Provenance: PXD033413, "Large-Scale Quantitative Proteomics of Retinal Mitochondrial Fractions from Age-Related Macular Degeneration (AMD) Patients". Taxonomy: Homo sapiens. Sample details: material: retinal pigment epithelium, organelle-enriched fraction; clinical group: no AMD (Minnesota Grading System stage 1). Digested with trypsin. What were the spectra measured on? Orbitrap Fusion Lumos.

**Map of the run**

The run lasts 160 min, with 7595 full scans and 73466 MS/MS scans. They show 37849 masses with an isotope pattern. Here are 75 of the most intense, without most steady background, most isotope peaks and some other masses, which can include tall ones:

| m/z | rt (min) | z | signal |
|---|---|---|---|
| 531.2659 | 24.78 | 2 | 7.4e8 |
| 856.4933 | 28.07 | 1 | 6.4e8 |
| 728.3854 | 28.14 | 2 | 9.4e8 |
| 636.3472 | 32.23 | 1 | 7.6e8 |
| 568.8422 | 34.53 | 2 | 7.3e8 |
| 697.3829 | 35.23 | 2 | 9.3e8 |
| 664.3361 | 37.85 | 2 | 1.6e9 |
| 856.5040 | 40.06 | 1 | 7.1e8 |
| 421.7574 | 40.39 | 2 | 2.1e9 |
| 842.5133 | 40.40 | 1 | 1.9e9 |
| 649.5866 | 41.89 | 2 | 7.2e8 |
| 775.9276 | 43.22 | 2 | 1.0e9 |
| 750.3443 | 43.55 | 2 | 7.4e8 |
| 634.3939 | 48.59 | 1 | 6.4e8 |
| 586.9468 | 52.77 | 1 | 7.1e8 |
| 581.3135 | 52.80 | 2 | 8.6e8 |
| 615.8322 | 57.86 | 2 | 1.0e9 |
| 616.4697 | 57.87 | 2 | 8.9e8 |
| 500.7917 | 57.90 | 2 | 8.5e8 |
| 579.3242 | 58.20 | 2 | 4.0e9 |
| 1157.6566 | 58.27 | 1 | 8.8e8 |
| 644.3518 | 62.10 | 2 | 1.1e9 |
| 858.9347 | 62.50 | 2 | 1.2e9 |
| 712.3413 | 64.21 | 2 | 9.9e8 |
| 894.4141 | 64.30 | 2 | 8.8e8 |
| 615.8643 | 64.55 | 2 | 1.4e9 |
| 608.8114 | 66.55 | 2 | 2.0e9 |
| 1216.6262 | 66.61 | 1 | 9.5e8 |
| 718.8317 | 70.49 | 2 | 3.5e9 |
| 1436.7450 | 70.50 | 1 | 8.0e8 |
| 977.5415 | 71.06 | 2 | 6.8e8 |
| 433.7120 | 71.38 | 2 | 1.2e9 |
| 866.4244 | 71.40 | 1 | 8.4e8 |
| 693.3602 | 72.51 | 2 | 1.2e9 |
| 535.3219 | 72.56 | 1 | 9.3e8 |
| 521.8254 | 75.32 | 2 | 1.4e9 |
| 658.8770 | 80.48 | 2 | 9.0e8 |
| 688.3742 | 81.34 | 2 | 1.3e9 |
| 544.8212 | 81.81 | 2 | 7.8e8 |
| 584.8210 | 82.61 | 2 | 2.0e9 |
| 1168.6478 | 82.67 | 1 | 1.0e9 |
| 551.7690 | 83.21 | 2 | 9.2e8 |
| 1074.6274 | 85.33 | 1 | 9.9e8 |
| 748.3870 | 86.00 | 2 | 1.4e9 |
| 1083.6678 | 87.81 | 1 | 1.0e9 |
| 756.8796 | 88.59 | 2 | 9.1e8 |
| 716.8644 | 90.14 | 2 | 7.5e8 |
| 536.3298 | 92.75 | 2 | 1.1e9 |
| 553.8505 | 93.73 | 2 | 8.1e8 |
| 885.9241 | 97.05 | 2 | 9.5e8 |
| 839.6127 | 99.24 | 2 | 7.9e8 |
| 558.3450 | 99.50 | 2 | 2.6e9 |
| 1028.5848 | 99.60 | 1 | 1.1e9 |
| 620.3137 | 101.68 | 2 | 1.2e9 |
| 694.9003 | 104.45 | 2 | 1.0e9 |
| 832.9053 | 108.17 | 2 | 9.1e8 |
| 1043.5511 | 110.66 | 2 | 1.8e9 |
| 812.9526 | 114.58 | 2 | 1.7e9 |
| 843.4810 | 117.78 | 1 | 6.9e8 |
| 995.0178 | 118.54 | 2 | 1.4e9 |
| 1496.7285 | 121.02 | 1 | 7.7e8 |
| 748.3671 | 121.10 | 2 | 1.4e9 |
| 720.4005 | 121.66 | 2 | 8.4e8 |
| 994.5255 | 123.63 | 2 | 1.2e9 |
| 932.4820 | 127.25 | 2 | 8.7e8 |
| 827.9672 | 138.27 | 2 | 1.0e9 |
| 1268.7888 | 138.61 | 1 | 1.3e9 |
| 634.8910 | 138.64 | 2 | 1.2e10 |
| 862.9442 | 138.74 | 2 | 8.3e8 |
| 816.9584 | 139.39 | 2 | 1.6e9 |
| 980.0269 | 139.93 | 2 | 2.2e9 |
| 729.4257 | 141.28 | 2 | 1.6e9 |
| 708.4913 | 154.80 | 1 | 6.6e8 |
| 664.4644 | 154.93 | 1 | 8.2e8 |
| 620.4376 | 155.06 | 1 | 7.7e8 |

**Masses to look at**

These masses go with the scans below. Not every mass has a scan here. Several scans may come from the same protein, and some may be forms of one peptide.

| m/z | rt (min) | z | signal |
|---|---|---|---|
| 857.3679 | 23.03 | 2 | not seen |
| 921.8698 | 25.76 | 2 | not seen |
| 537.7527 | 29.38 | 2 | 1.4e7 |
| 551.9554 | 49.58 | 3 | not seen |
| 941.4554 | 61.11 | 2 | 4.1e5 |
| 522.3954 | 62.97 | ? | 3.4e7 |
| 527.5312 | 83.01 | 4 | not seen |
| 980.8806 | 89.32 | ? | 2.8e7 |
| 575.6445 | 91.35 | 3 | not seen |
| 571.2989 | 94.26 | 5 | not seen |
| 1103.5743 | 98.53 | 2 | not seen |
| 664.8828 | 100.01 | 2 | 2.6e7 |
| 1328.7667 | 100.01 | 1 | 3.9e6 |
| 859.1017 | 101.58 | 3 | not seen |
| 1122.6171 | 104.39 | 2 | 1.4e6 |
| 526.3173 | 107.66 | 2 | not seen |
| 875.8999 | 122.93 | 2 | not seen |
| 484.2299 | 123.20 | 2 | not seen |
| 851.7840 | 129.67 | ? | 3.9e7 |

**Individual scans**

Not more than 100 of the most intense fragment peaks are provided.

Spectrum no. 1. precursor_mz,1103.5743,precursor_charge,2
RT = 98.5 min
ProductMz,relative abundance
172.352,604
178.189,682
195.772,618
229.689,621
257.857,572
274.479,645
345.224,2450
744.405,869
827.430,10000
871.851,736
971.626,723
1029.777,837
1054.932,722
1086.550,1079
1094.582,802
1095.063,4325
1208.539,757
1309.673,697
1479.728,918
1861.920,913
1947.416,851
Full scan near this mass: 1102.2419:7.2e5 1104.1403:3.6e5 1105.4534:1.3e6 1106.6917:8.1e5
Peaks accounted for: 345.224 is y3+, 744.405 is y6+, 827.430 is y15++, 1086.550 is y10+, 1094.582 is parent-H2O++, 1095.063 is parent-NH3++, 1861.920 is b17+
Assignment: QVLPDPEVLEAVGDRQDGLR
Match confidence: 60%
Close rivals: anything else, 40%
Source protein: Pre-B-cell leukemia transcription factor-interacting protein 1 (PBXIP1, Q96AQ6), if the peptide is right

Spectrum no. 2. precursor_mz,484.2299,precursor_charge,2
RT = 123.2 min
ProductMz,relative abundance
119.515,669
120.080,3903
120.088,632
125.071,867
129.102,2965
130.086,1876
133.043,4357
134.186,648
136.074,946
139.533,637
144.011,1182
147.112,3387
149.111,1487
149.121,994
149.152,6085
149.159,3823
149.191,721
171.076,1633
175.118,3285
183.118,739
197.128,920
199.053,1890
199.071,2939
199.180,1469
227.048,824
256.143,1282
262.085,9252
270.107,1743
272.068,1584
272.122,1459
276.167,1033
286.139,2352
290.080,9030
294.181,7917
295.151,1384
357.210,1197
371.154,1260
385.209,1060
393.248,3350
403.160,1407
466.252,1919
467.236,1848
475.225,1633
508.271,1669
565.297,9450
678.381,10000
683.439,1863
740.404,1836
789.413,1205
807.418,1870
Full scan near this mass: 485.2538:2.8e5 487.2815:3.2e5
Peaks accounted for: 120.080 is imm. F, 129.102 is y1-H2O+, 130.086 is y1-NH3+, 133.043 is a1+, 147.112 is y1+, 262.085 is a2+, 272.068 is b2-H2O+, 272.122 is int. GDV, 276.167 is y2-H2O+, 286.139 is int. IGD, 290.080 is b2+, 294.181 is y2+, 385.209 is int. IGDV, 393.248 is y3+, 403.160 is b3+, 475.225 is parent-H2O++, 508.271 is y4+, 565.297 is y5+, 678.381 is y6+, 789.413 is y7-H2O+, 807.418 is y7+
Assignment: C(+57.02)EIGDVFK
Match confidence: 99%
Close rivals: -
Source protein: Sorting and assembly machinery component 50 homolog (SAMM50, Q9Y512)

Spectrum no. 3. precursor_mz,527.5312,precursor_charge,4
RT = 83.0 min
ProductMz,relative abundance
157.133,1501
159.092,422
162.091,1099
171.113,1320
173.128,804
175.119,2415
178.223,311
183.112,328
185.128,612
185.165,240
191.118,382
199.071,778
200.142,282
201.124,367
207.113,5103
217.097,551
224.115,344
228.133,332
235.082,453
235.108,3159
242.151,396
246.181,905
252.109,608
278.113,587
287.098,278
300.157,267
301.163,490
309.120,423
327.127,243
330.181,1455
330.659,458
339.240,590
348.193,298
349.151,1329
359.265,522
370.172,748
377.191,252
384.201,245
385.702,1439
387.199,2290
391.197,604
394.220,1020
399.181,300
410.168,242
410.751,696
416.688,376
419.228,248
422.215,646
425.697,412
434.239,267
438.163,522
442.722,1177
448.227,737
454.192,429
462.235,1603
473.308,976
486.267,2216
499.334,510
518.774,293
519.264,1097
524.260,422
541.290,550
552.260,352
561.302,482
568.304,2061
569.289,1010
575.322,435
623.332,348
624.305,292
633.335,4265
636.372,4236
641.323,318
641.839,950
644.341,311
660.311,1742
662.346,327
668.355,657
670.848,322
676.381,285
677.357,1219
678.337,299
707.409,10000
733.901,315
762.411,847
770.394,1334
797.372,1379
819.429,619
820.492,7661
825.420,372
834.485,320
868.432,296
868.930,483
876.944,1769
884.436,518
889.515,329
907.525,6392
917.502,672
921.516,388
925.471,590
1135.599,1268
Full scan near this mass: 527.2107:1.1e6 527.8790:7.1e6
Peaks accounted for: 159.092 is imm. W, 171.113 is b2+, 175.119 is y1+, 242.151 is b3+, 287.098 is int. DNG, 300.157 is int. AID, 330.659 is y5++, 339.240 is int. PLK, 448.227 is y3+, 568.304 is y9++, 624.305 is b7-NH3+, 641.323 is b7+, 641.839 is y10++, 660.311 is y5+, 668.355 is y11-H2O++, 677.357 is y11++, 733.901 is y12++, 762.411 is y13++, 797.372 is y6+, 819.429 is y14++, 868.432 is y15-NH3++, 868.930 is y15-NH3++ isotope, 876.944 is y15++, 925.471 is y7+, 1135.599 is y9+
Assignment: VAAIDNGLAFPLKHPDSWR
Match confidence: 99%
Close rivals: -
Source protein: Phosphatidylinositol 4-kinase type 2-alpha (PI4K2A, Q9BTU6)

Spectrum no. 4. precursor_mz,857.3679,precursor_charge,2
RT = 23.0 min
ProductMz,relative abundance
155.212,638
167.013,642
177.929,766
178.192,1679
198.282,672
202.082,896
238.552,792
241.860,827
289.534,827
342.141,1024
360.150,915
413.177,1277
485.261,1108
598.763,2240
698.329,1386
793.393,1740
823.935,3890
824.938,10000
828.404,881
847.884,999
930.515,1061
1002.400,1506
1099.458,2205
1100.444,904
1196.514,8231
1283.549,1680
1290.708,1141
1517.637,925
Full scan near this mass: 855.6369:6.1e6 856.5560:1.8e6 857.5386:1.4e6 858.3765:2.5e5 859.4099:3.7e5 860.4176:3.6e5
Peaks accounted for: 202.082 is b2+, 342.141 is b4-H2O+, 360.150 is b4+, 413.177 is b5-H2O+, 598.763 is y11++, 698.329 is y6+, 1002.400 is y9+, 1099.458 is y10+, 1196.514 is y11+, 1283.549 is y12+
Assignment: SNASASPPSGC(+57.02)PMHEGK
Match confidence: 90%
Close rivals: -
Source protein: Holocytochrome c-type synthase (HCCS, P53701)

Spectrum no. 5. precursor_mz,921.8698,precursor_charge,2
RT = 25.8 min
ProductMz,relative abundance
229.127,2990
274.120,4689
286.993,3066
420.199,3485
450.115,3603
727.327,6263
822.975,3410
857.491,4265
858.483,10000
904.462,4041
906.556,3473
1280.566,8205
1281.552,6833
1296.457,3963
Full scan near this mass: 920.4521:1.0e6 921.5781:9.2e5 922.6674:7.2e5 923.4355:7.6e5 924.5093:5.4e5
Peaks accounted for: 274.120 is b2+, 727.327 is y6+, 1280.566 is y11+
Assignment: IC(+57.02)EC(+57.02)PDGFHGPHC(+57.02)EK
Match confidence: 60%
Close rivals: anything else, 40%
Source protein: Wnt inhibitory factor 1 (WIF1, Q9Y5W5), if the peptide is right

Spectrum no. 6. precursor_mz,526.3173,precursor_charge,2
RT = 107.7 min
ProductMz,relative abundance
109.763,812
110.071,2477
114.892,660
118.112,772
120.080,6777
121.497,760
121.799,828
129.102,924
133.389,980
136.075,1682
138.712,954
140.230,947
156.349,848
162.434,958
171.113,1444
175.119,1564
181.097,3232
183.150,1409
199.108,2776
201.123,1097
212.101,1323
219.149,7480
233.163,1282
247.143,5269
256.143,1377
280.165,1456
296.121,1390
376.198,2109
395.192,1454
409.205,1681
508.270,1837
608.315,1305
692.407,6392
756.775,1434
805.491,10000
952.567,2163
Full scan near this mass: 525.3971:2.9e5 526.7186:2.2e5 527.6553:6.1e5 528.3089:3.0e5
Peaks accounted for: 120.080 is imm. F, 136.075 is imm. Y, 175.119 is y1+, 219.149 is a2+, 247.143 is b2+, 692.407 is y5+, 805.491 is y6+, 952.567 is y7+
Assignment: VFLYQILR
Match confidence: 99%
Close rivals: -
Source protein: Serine/threonine-protein kinase NLK (NLK, Q9UBE8)

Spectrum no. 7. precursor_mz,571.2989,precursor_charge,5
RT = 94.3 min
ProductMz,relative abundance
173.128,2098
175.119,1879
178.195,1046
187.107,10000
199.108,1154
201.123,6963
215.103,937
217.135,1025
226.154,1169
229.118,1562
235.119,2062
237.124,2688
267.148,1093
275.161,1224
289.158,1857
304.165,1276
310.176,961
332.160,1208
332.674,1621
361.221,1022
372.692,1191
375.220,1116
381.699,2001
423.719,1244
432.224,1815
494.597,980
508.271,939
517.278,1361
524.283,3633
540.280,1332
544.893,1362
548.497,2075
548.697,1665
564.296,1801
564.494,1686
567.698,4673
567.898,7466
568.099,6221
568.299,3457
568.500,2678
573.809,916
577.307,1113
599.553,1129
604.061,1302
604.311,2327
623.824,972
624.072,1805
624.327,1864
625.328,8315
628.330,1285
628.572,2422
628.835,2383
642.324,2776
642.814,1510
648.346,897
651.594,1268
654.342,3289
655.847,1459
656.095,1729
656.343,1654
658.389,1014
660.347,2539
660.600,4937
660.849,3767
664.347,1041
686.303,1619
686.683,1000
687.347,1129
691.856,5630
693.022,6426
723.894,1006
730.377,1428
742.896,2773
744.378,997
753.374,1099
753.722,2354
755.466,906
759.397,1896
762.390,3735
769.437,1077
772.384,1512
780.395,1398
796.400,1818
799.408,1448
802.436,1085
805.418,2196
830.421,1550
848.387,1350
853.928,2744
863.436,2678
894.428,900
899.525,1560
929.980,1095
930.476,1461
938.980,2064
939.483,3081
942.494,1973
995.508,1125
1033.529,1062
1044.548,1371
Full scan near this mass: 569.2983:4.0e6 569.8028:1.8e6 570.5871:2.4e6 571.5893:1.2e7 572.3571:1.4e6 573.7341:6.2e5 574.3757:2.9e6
Peaks accounted for: 175.119 is y1+, 187.107 is a2+, 215.103 is b2+, 289.158 is b5++, 304.165 is y5-H2O++, 332.674 is b6++, 361.221 is y3+, 372.692 is y6-H2O++, 381.699 is y6++, 432.224 is y7++, 508.271 is y9-H2O++, 517.278 is y9++, 524.283 is y4+, 567.698 is parent-H2O^5, 567.898 is parent-NH3^5, 568.099 is parent-NH3^5 isotope, 568.299 is parent-NH3^5 2nd isotope, 568.500 is parent-NH3^5 3rd isotope, 573.809 is y10++, 577.307 is b5+, 625.328 is y5+, 654.342 is y17+++, 664.347 is b6+, 730.377 is y19+++, 744.378 is y6-H2O+, 759.397 is y20+++, 762.390 is y6+, 780.395 is b14++, 853.928 is b15++, 863.436 is y7+, 929.980 is b17-H2O++, 930.476 is b17-NH3++, 938.980 is b17++, 939.483 is b17++ isotope, 1033.529 is y9+, 1044.548 is b10-H2O+
Assignment: DVKPHSLDGLRPDEFLGLTHTYSVR
Match confidence: 99%
Close rivals: -
Source protein: Transmembrane 9 superfamily member 1 (TM9SF1, O15321)

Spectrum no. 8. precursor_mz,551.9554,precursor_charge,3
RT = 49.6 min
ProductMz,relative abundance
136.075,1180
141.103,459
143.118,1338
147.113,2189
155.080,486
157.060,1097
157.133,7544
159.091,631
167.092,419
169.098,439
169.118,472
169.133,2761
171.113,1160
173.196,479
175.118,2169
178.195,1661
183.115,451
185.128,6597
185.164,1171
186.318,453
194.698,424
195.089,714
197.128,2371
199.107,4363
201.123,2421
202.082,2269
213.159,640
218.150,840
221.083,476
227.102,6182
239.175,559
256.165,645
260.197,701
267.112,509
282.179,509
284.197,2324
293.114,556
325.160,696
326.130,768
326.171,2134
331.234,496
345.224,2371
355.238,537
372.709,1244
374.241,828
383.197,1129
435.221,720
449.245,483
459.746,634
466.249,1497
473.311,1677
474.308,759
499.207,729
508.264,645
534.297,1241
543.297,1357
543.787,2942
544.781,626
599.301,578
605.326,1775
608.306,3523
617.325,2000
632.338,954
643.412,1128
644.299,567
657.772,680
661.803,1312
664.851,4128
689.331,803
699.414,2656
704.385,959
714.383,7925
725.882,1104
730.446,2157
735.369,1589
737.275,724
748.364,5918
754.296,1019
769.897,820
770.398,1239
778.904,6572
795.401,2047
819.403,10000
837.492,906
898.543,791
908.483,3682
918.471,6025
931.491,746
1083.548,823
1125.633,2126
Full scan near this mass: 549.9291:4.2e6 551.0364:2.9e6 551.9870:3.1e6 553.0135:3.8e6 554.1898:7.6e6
Peaks accounted for: 175.118 is y1+, 199.107 is a2+, 227.102 is b2+, 326.171 is b3+, 345.224 is y3+, 372.709 is y6++, 508.264 is y9++, 543.787 is y10++, 599.301 is y11-H2O++, 608.306 is y11++, 664.851 is y12++, 714.383 is y13++, 769.897 is y14-H2O++, 770.398 is y14-NH3++, 778.904 is y14++
Assignment: PEVLEAVGDRQDGLR
Match confidence: 99%
Close rivals: -
Source protein: Pre-B-cell leukemia transcription factor-interacting protein 1 (PBXIP1, Q96AQ6)

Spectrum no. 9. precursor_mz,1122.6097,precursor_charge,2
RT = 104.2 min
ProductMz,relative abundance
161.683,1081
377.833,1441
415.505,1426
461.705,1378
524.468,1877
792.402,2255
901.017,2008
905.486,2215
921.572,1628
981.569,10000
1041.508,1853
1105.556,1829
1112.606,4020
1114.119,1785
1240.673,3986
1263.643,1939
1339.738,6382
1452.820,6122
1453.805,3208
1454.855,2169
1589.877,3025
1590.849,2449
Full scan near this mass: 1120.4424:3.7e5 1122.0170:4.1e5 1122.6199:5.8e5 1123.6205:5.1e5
Peaks accounted for: 792.402 is b7+, 905.486 is b8+, 981.569 is y9+, 1112.606 is y10+, 1240.673 is y11+, 1263.643 is b11+, 1339.738 is y12+, 1452.820 is y13+, 1589.877 is y14+
Assignment: DNKSPLHLVQMPPVIVETAR
Match confidence: 90%
Close rivals: -
Source protein: Phosphatidylinositol 4-kinase type 2-alpha (PI4K2A, Q9BTU6)

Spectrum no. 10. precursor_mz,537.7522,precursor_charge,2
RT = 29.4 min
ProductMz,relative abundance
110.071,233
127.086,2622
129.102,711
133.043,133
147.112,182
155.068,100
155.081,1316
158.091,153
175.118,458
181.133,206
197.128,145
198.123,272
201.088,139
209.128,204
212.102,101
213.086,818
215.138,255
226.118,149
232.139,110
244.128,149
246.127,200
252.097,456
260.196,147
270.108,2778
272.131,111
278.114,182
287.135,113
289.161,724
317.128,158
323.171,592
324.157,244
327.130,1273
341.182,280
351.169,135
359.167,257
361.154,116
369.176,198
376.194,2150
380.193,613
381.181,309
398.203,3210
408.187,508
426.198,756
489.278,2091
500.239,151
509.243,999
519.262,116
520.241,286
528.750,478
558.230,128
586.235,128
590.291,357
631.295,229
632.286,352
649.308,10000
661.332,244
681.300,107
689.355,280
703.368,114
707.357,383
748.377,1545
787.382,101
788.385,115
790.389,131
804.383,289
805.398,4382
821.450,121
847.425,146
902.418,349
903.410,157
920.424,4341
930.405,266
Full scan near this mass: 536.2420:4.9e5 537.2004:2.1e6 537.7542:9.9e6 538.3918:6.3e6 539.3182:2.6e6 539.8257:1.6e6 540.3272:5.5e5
Peaks accounted for: 127.086 is a2+, 133.043 is imm. C(cam), 155.081 is b2+, 158.091 is y1-NH3+, 175.118 is y1+, 213.086 is int. PD, 232.139 is y2+, 252.097 is b3-H2O+, 270.108 is b3+, 289.161 is y3+, 317.128 is int. GVC(+57.02), 327.130 is b4+, 359.167 is y4-NH3+, 361.154 is int. C(+57.02)LS, 369.176 is int. PDGV, 376.194 is y4+, 398.203 is a5+, 408.187 is b5-H2O+, 426.198 is b5+, 489.278 is y5+, 500.239 is y10-H2O++, 509.243 is y10++, 528.750 is parent-H2O++, 631.295 is y6-H2O+, 632.286 is y6-NH3+, 649.308 is y6+, 681.300 is b7-H2O+, 748.377 is y7+, 787.382 is y8-H2O+, 805.398 is y8+, 902.418 is y9-H2O+, 920.424 is y9+
Assignment: GPDGVC(+57.02)LSGGR
Match confidence: 99%
Close rivals: -
Source protein: Pre-B-cell leukemia transcription factor-interacting protein 1 (PBXIP1, Q96AQ6)

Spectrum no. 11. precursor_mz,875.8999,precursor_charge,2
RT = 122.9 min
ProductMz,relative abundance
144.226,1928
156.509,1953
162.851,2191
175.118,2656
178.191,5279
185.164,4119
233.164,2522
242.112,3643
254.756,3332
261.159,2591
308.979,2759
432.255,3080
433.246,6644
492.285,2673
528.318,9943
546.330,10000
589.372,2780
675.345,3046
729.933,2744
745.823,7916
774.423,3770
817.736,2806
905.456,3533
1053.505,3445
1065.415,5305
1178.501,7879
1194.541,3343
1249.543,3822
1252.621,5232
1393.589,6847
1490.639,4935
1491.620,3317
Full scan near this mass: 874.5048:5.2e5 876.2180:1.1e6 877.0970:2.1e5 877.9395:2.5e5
Peaks accounted for: 175.118 is y1+, 233.164 is a2+, 242.112 is int. PGS, 261.159 is b2+, 745.823 is y14++, 1053.505 is b11-NH3+, 1065.415 is y9+, 1178.501 is y10+, 1249.543 is y11+, 1393.589 is y13+, 1490.639 is y14+
Assignment: FIPGSALN(-17.03)GMVEMMDR
Match confidence: 35%
Close rivals: anything else, 65%
Source protein: Isoleucine--tRNA ligase, mitochondrial (IARS2, Q9NSE4), if the peptide is right

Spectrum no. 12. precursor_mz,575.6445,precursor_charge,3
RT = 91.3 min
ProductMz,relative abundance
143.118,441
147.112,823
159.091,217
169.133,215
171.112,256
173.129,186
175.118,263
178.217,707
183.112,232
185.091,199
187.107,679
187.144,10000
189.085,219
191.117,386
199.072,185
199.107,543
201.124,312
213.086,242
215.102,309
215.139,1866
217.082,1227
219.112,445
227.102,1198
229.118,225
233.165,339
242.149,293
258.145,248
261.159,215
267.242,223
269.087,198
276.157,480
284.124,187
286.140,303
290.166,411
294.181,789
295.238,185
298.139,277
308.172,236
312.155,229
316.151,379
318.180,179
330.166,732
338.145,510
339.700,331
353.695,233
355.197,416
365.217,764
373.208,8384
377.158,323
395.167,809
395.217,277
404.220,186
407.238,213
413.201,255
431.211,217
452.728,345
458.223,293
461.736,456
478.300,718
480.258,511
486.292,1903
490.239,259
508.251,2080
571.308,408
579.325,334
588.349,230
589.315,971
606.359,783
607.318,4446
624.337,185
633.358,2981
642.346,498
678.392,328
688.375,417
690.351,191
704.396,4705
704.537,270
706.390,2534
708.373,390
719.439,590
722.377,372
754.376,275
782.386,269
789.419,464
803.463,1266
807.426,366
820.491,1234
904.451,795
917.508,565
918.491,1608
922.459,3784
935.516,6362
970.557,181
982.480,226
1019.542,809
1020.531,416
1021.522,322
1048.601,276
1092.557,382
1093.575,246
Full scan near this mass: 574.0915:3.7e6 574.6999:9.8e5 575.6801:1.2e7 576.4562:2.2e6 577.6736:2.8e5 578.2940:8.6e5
Peaks accounted for: 143.118 is int. GI-CO, 147.112 is y1+, 171.112 is int. GI, 173.129 is int. VT-CO, 183.112 is int. VT-H2O, 187.107 is y3++, 189.085 is int. TD-CO, 191.117 is int. AF-CO, 199.072 is int. TD-H2O, 199.107 is int. PE-CO, 201.124 is int. VT, 215.102 is int. DV, 217.082 is int. TD, 219.112 is int. AF, 227.102 is int. PE, 233.165 is int. FL-CO, 258.145 is y2-H2O+, 261.159 is int. FL, 276.157 is y2+, 286.140 is int. DVA, 298.139 is int. VTD-H2O, 308.172 is int. HGI, 316.151 is int. VTD, 318.180 is int. VAF, 338.145 is b3+, 353.695 is b7++, 355.197 is y3-H2O+, 373.208 is y3+, 377.158 is b4-H2O+, 395.167 is b4+, 395.217 is b8-H2O++, 404.220 is b8++, 407.238 is int. HGIV, 452.728 is b9-H2O++, 461.736 is b9++, 480.258 is a5+, 486.292 is y4+, 490.239 is b5-H2O+, 508.251 is b5+, 579.325 is a6+, 589.315 is b6-H2O+, 607.318 is b6+, 633.358 is y5+, 678.392 is a7+, 688.375 is b7-H2O+, 704.396 is y6+, 706.390 is b7+, 789.419 is b8-H2O+, 803.463 is y7+, 807.426 is b8+, 904.451 is b9-H2O+, 918.491 is y8+, 922.459 is b9+, 1019.542 is y9+, 1021.522 is b10+, 1092.557 is b11+
Assignment: EAHGIVVTDVAFLPEK
Match confidence: 99%
Close rivals: -
Source protein: Guanine nucleotide-exchange factor SEC12 (PREB, Q9HCU5)
Probably mixed in: TLDTIQLAFK [z=2] - 215.139 is b2+, 294.181 is y2+, 330.166 is b3+, 365.217 is y3+, 431.211 is b4+, 478.300 is y4+, 606.359 is y5+, 719.439 is y6+, 820.491 is y7+, 935.516 is y8+, 1048.601 is y9+

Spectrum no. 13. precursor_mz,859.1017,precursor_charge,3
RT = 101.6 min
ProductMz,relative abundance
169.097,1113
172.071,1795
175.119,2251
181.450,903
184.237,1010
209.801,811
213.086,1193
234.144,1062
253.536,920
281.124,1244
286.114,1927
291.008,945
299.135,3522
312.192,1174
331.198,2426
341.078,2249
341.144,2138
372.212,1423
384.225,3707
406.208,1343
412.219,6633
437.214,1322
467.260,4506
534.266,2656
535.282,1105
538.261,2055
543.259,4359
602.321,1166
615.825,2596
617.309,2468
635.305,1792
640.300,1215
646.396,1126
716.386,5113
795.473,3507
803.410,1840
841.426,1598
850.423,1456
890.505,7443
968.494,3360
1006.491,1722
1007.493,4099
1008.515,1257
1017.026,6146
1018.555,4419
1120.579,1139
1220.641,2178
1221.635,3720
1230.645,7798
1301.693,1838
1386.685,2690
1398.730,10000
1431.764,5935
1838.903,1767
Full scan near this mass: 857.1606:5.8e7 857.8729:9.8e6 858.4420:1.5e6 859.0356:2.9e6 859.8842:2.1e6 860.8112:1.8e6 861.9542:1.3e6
Peaks accounted for: 169.097 is int. PA, 175.119 is y1+, 213.086 is int. PD, 281.124 is b3-H2O+, 299.135 is b3+, 341.144 is int. PDQ, 384.225 is a4+, 406.208 is int. PPPN, 412.219 is b4+, 437.214 is int. PPNQ, 534.266 is int. PPPNQ, 538.261 is int. PPNQT, 543.259 is b5+, 615.825 is y11++, 640.300 is b6+, 646.396 is y6+, 890.505 is y8+, 968.494 is y18++, 1008.515 is y19-NH3++, 1017.026 is y19++, 1018.555 is y9+, 1230.645 is y11+, 1301.693 is y12+, 1398.730 is y13+, 1838.903 is y17+
Assignment: PSNLMPPPNQTPAPDQPFALSTVR
Match confidence: 99%
Close rivals: -
Source protein: Holocytochrome c-type synthase (HCCS, P53701)

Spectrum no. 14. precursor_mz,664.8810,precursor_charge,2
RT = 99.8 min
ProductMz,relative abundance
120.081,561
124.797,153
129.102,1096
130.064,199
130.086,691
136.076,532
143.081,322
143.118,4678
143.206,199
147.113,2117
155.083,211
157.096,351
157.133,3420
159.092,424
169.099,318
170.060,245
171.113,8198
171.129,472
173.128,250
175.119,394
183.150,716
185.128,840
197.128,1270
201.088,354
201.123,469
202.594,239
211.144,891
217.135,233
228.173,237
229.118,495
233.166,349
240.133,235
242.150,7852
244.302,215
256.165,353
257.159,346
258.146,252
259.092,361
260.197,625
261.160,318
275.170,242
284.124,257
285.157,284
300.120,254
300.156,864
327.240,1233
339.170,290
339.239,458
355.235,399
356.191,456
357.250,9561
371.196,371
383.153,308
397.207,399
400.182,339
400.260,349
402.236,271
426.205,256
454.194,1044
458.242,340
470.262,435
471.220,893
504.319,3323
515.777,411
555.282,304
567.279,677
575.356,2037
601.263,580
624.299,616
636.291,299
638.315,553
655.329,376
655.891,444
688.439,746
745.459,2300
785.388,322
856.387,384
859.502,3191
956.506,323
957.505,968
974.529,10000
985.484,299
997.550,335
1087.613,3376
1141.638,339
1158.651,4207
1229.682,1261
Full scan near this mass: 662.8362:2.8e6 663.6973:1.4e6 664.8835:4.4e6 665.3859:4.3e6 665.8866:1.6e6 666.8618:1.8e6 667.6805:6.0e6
Against scan 3, this peptide measures about 778.35 Da lighter. The peaks in common include scan 3's b2+ and b3+. Moved by the same mass: that scan's y9+ to 357.250 (y3+ here).
Peaks accounted for: 120.081 is imm. F, 129.102 is y1-H2O+, 130.086 is y1-NH3+, 143.081 is int. AA, 143.118 is a2+, 147.113 is y1+, 157.133 is int. AI-CO, 171.113 is b2+, 183.150 is int. PL-CO, 185.128 is int. AI, 201.123 is int. ID-CO, 211.144 is int. PL, 229.118 is int. ID, 242.150 is b3+, 256.165 is int. AAI, 260.197 is y2+, 285.157 is int. NGL, 300.156 is int. AID, 327.240 is a4+, 339.239 is y3-H2O+, 355.235 is b4+, 356.191 is int. NGLA, 357.250 is y3+, 400.182 is int. IDNG, 470.262 is b5+, 504.319 is y4+, 567.279 is b6-NH3+, 575.356 is y5+, 624.299 is b7-NH3+, 688.439 is y6+, 745.459 is y7+, 859.502 is y8+, 957.505 is y9-NH3+, 974.529 is y9+, 1087.613 is y10+, 1158.651 is y11+, 1229.682 is y12+
Assignment: VAAIDNGLAFPLK
Match confidence: 99%
Close rivals: -
Source protein: Phosphatidylinositol 4-kinase type 2-alpha (PI4K2A, Q9BTU6)

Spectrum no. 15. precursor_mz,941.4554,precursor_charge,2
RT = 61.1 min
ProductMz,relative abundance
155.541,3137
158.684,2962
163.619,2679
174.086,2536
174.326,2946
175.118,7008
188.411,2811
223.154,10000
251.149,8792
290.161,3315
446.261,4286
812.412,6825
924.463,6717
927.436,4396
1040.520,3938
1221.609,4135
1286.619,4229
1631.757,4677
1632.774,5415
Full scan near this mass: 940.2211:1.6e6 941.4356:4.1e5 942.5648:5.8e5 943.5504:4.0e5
Peaks accounted for: 175.118 is y1+, 223.154 is a2+, 251.149 is b2+, 812.412 is y6+, 927.436 is y7+, 1040.520 is y8+, 1631.757 is y13+
Assignment: HLTIMMDIDGKHEWR
Match confidence: 90%
Close rivals: -
Source protein: VIP36-like protein (LMAN2L, Q9H0V9)

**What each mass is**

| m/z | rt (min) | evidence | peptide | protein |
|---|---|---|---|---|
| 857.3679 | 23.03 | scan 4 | SNASASPPSGC(+57.02)PMHEGK | HCCS |
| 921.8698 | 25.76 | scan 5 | IC(+57.02)EC(+57.02)PDGFHGPHC(+57.02)EK (uncertain) | WIF1, if the peptide is right |
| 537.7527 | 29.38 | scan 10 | GPDGVC(+57.02)LSGGR | PBXIP1 |
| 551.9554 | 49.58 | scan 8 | PEVLEAVGDRQDGLR | PBXIP1 |
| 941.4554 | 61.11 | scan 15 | HLTIMMDIDGKHEWR | LMAN2L |
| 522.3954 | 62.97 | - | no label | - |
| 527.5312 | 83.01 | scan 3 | VAAIDNGLAFPLKHPDSWR | PI4K2A |
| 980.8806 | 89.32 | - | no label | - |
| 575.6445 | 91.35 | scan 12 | EAHGIVVTDVAFLPEK | PREB |
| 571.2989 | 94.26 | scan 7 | DVKPHSLDGLRPDEFLGLTHTYSVR | TM9SF1 |
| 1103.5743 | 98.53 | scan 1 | QVLPDPEVLEAVGDRQDGLR (uncertain) | PBXIP1, if the peptide is right |
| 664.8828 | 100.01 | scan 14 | VAAIDNGLAFPLK | PI4K2A |
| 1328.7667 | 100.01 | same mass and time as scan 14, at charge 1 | VAAIDNGLAFPLK | PI4K2A |
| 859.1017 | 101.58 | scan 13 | PSNLMPPPNQTPAPDQPFALSTVR | HCCS |
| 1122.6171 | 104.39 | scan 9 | DNKSPLHLVQMPPVIVETAR | PI4K2A |
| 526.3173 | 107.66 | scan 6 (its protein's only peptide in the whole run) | VFLYQILR | NLK (rests on one peptide) |
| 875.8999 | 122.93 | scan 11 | FIPGSALN(-17.03)GMVEMMDR (only a guess) | IARS2, if the peptide is right |
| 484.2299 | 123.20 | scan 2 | C(+57.02)EIGDVFK | SAMM50 |
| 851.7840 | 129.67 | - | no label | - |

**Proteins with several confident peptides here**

- Scans 3, 9 and 14: 3 peptides of Phosphatidylinositol 4-kinase type 2-alpha (PI4K2A, Q9BTU6). These scans cover residues 342-360 and 436-455 of its 479 residues.
- Scans 4 and 13: 2 peptides of Holocytochrome c-type synthase (HCCS, P53701). These scans cover residues 15-31 and 81-104 of its 268 residues.
- Scans 8 and 10: 2 peptides of Pre-B-cell leukemia transcription factor-interacting protein 1 (PBXIP1, Q96AQ6). These scans cover residues 236-250 and 348-358 of its 731 residues. Scan 1 may belong here too.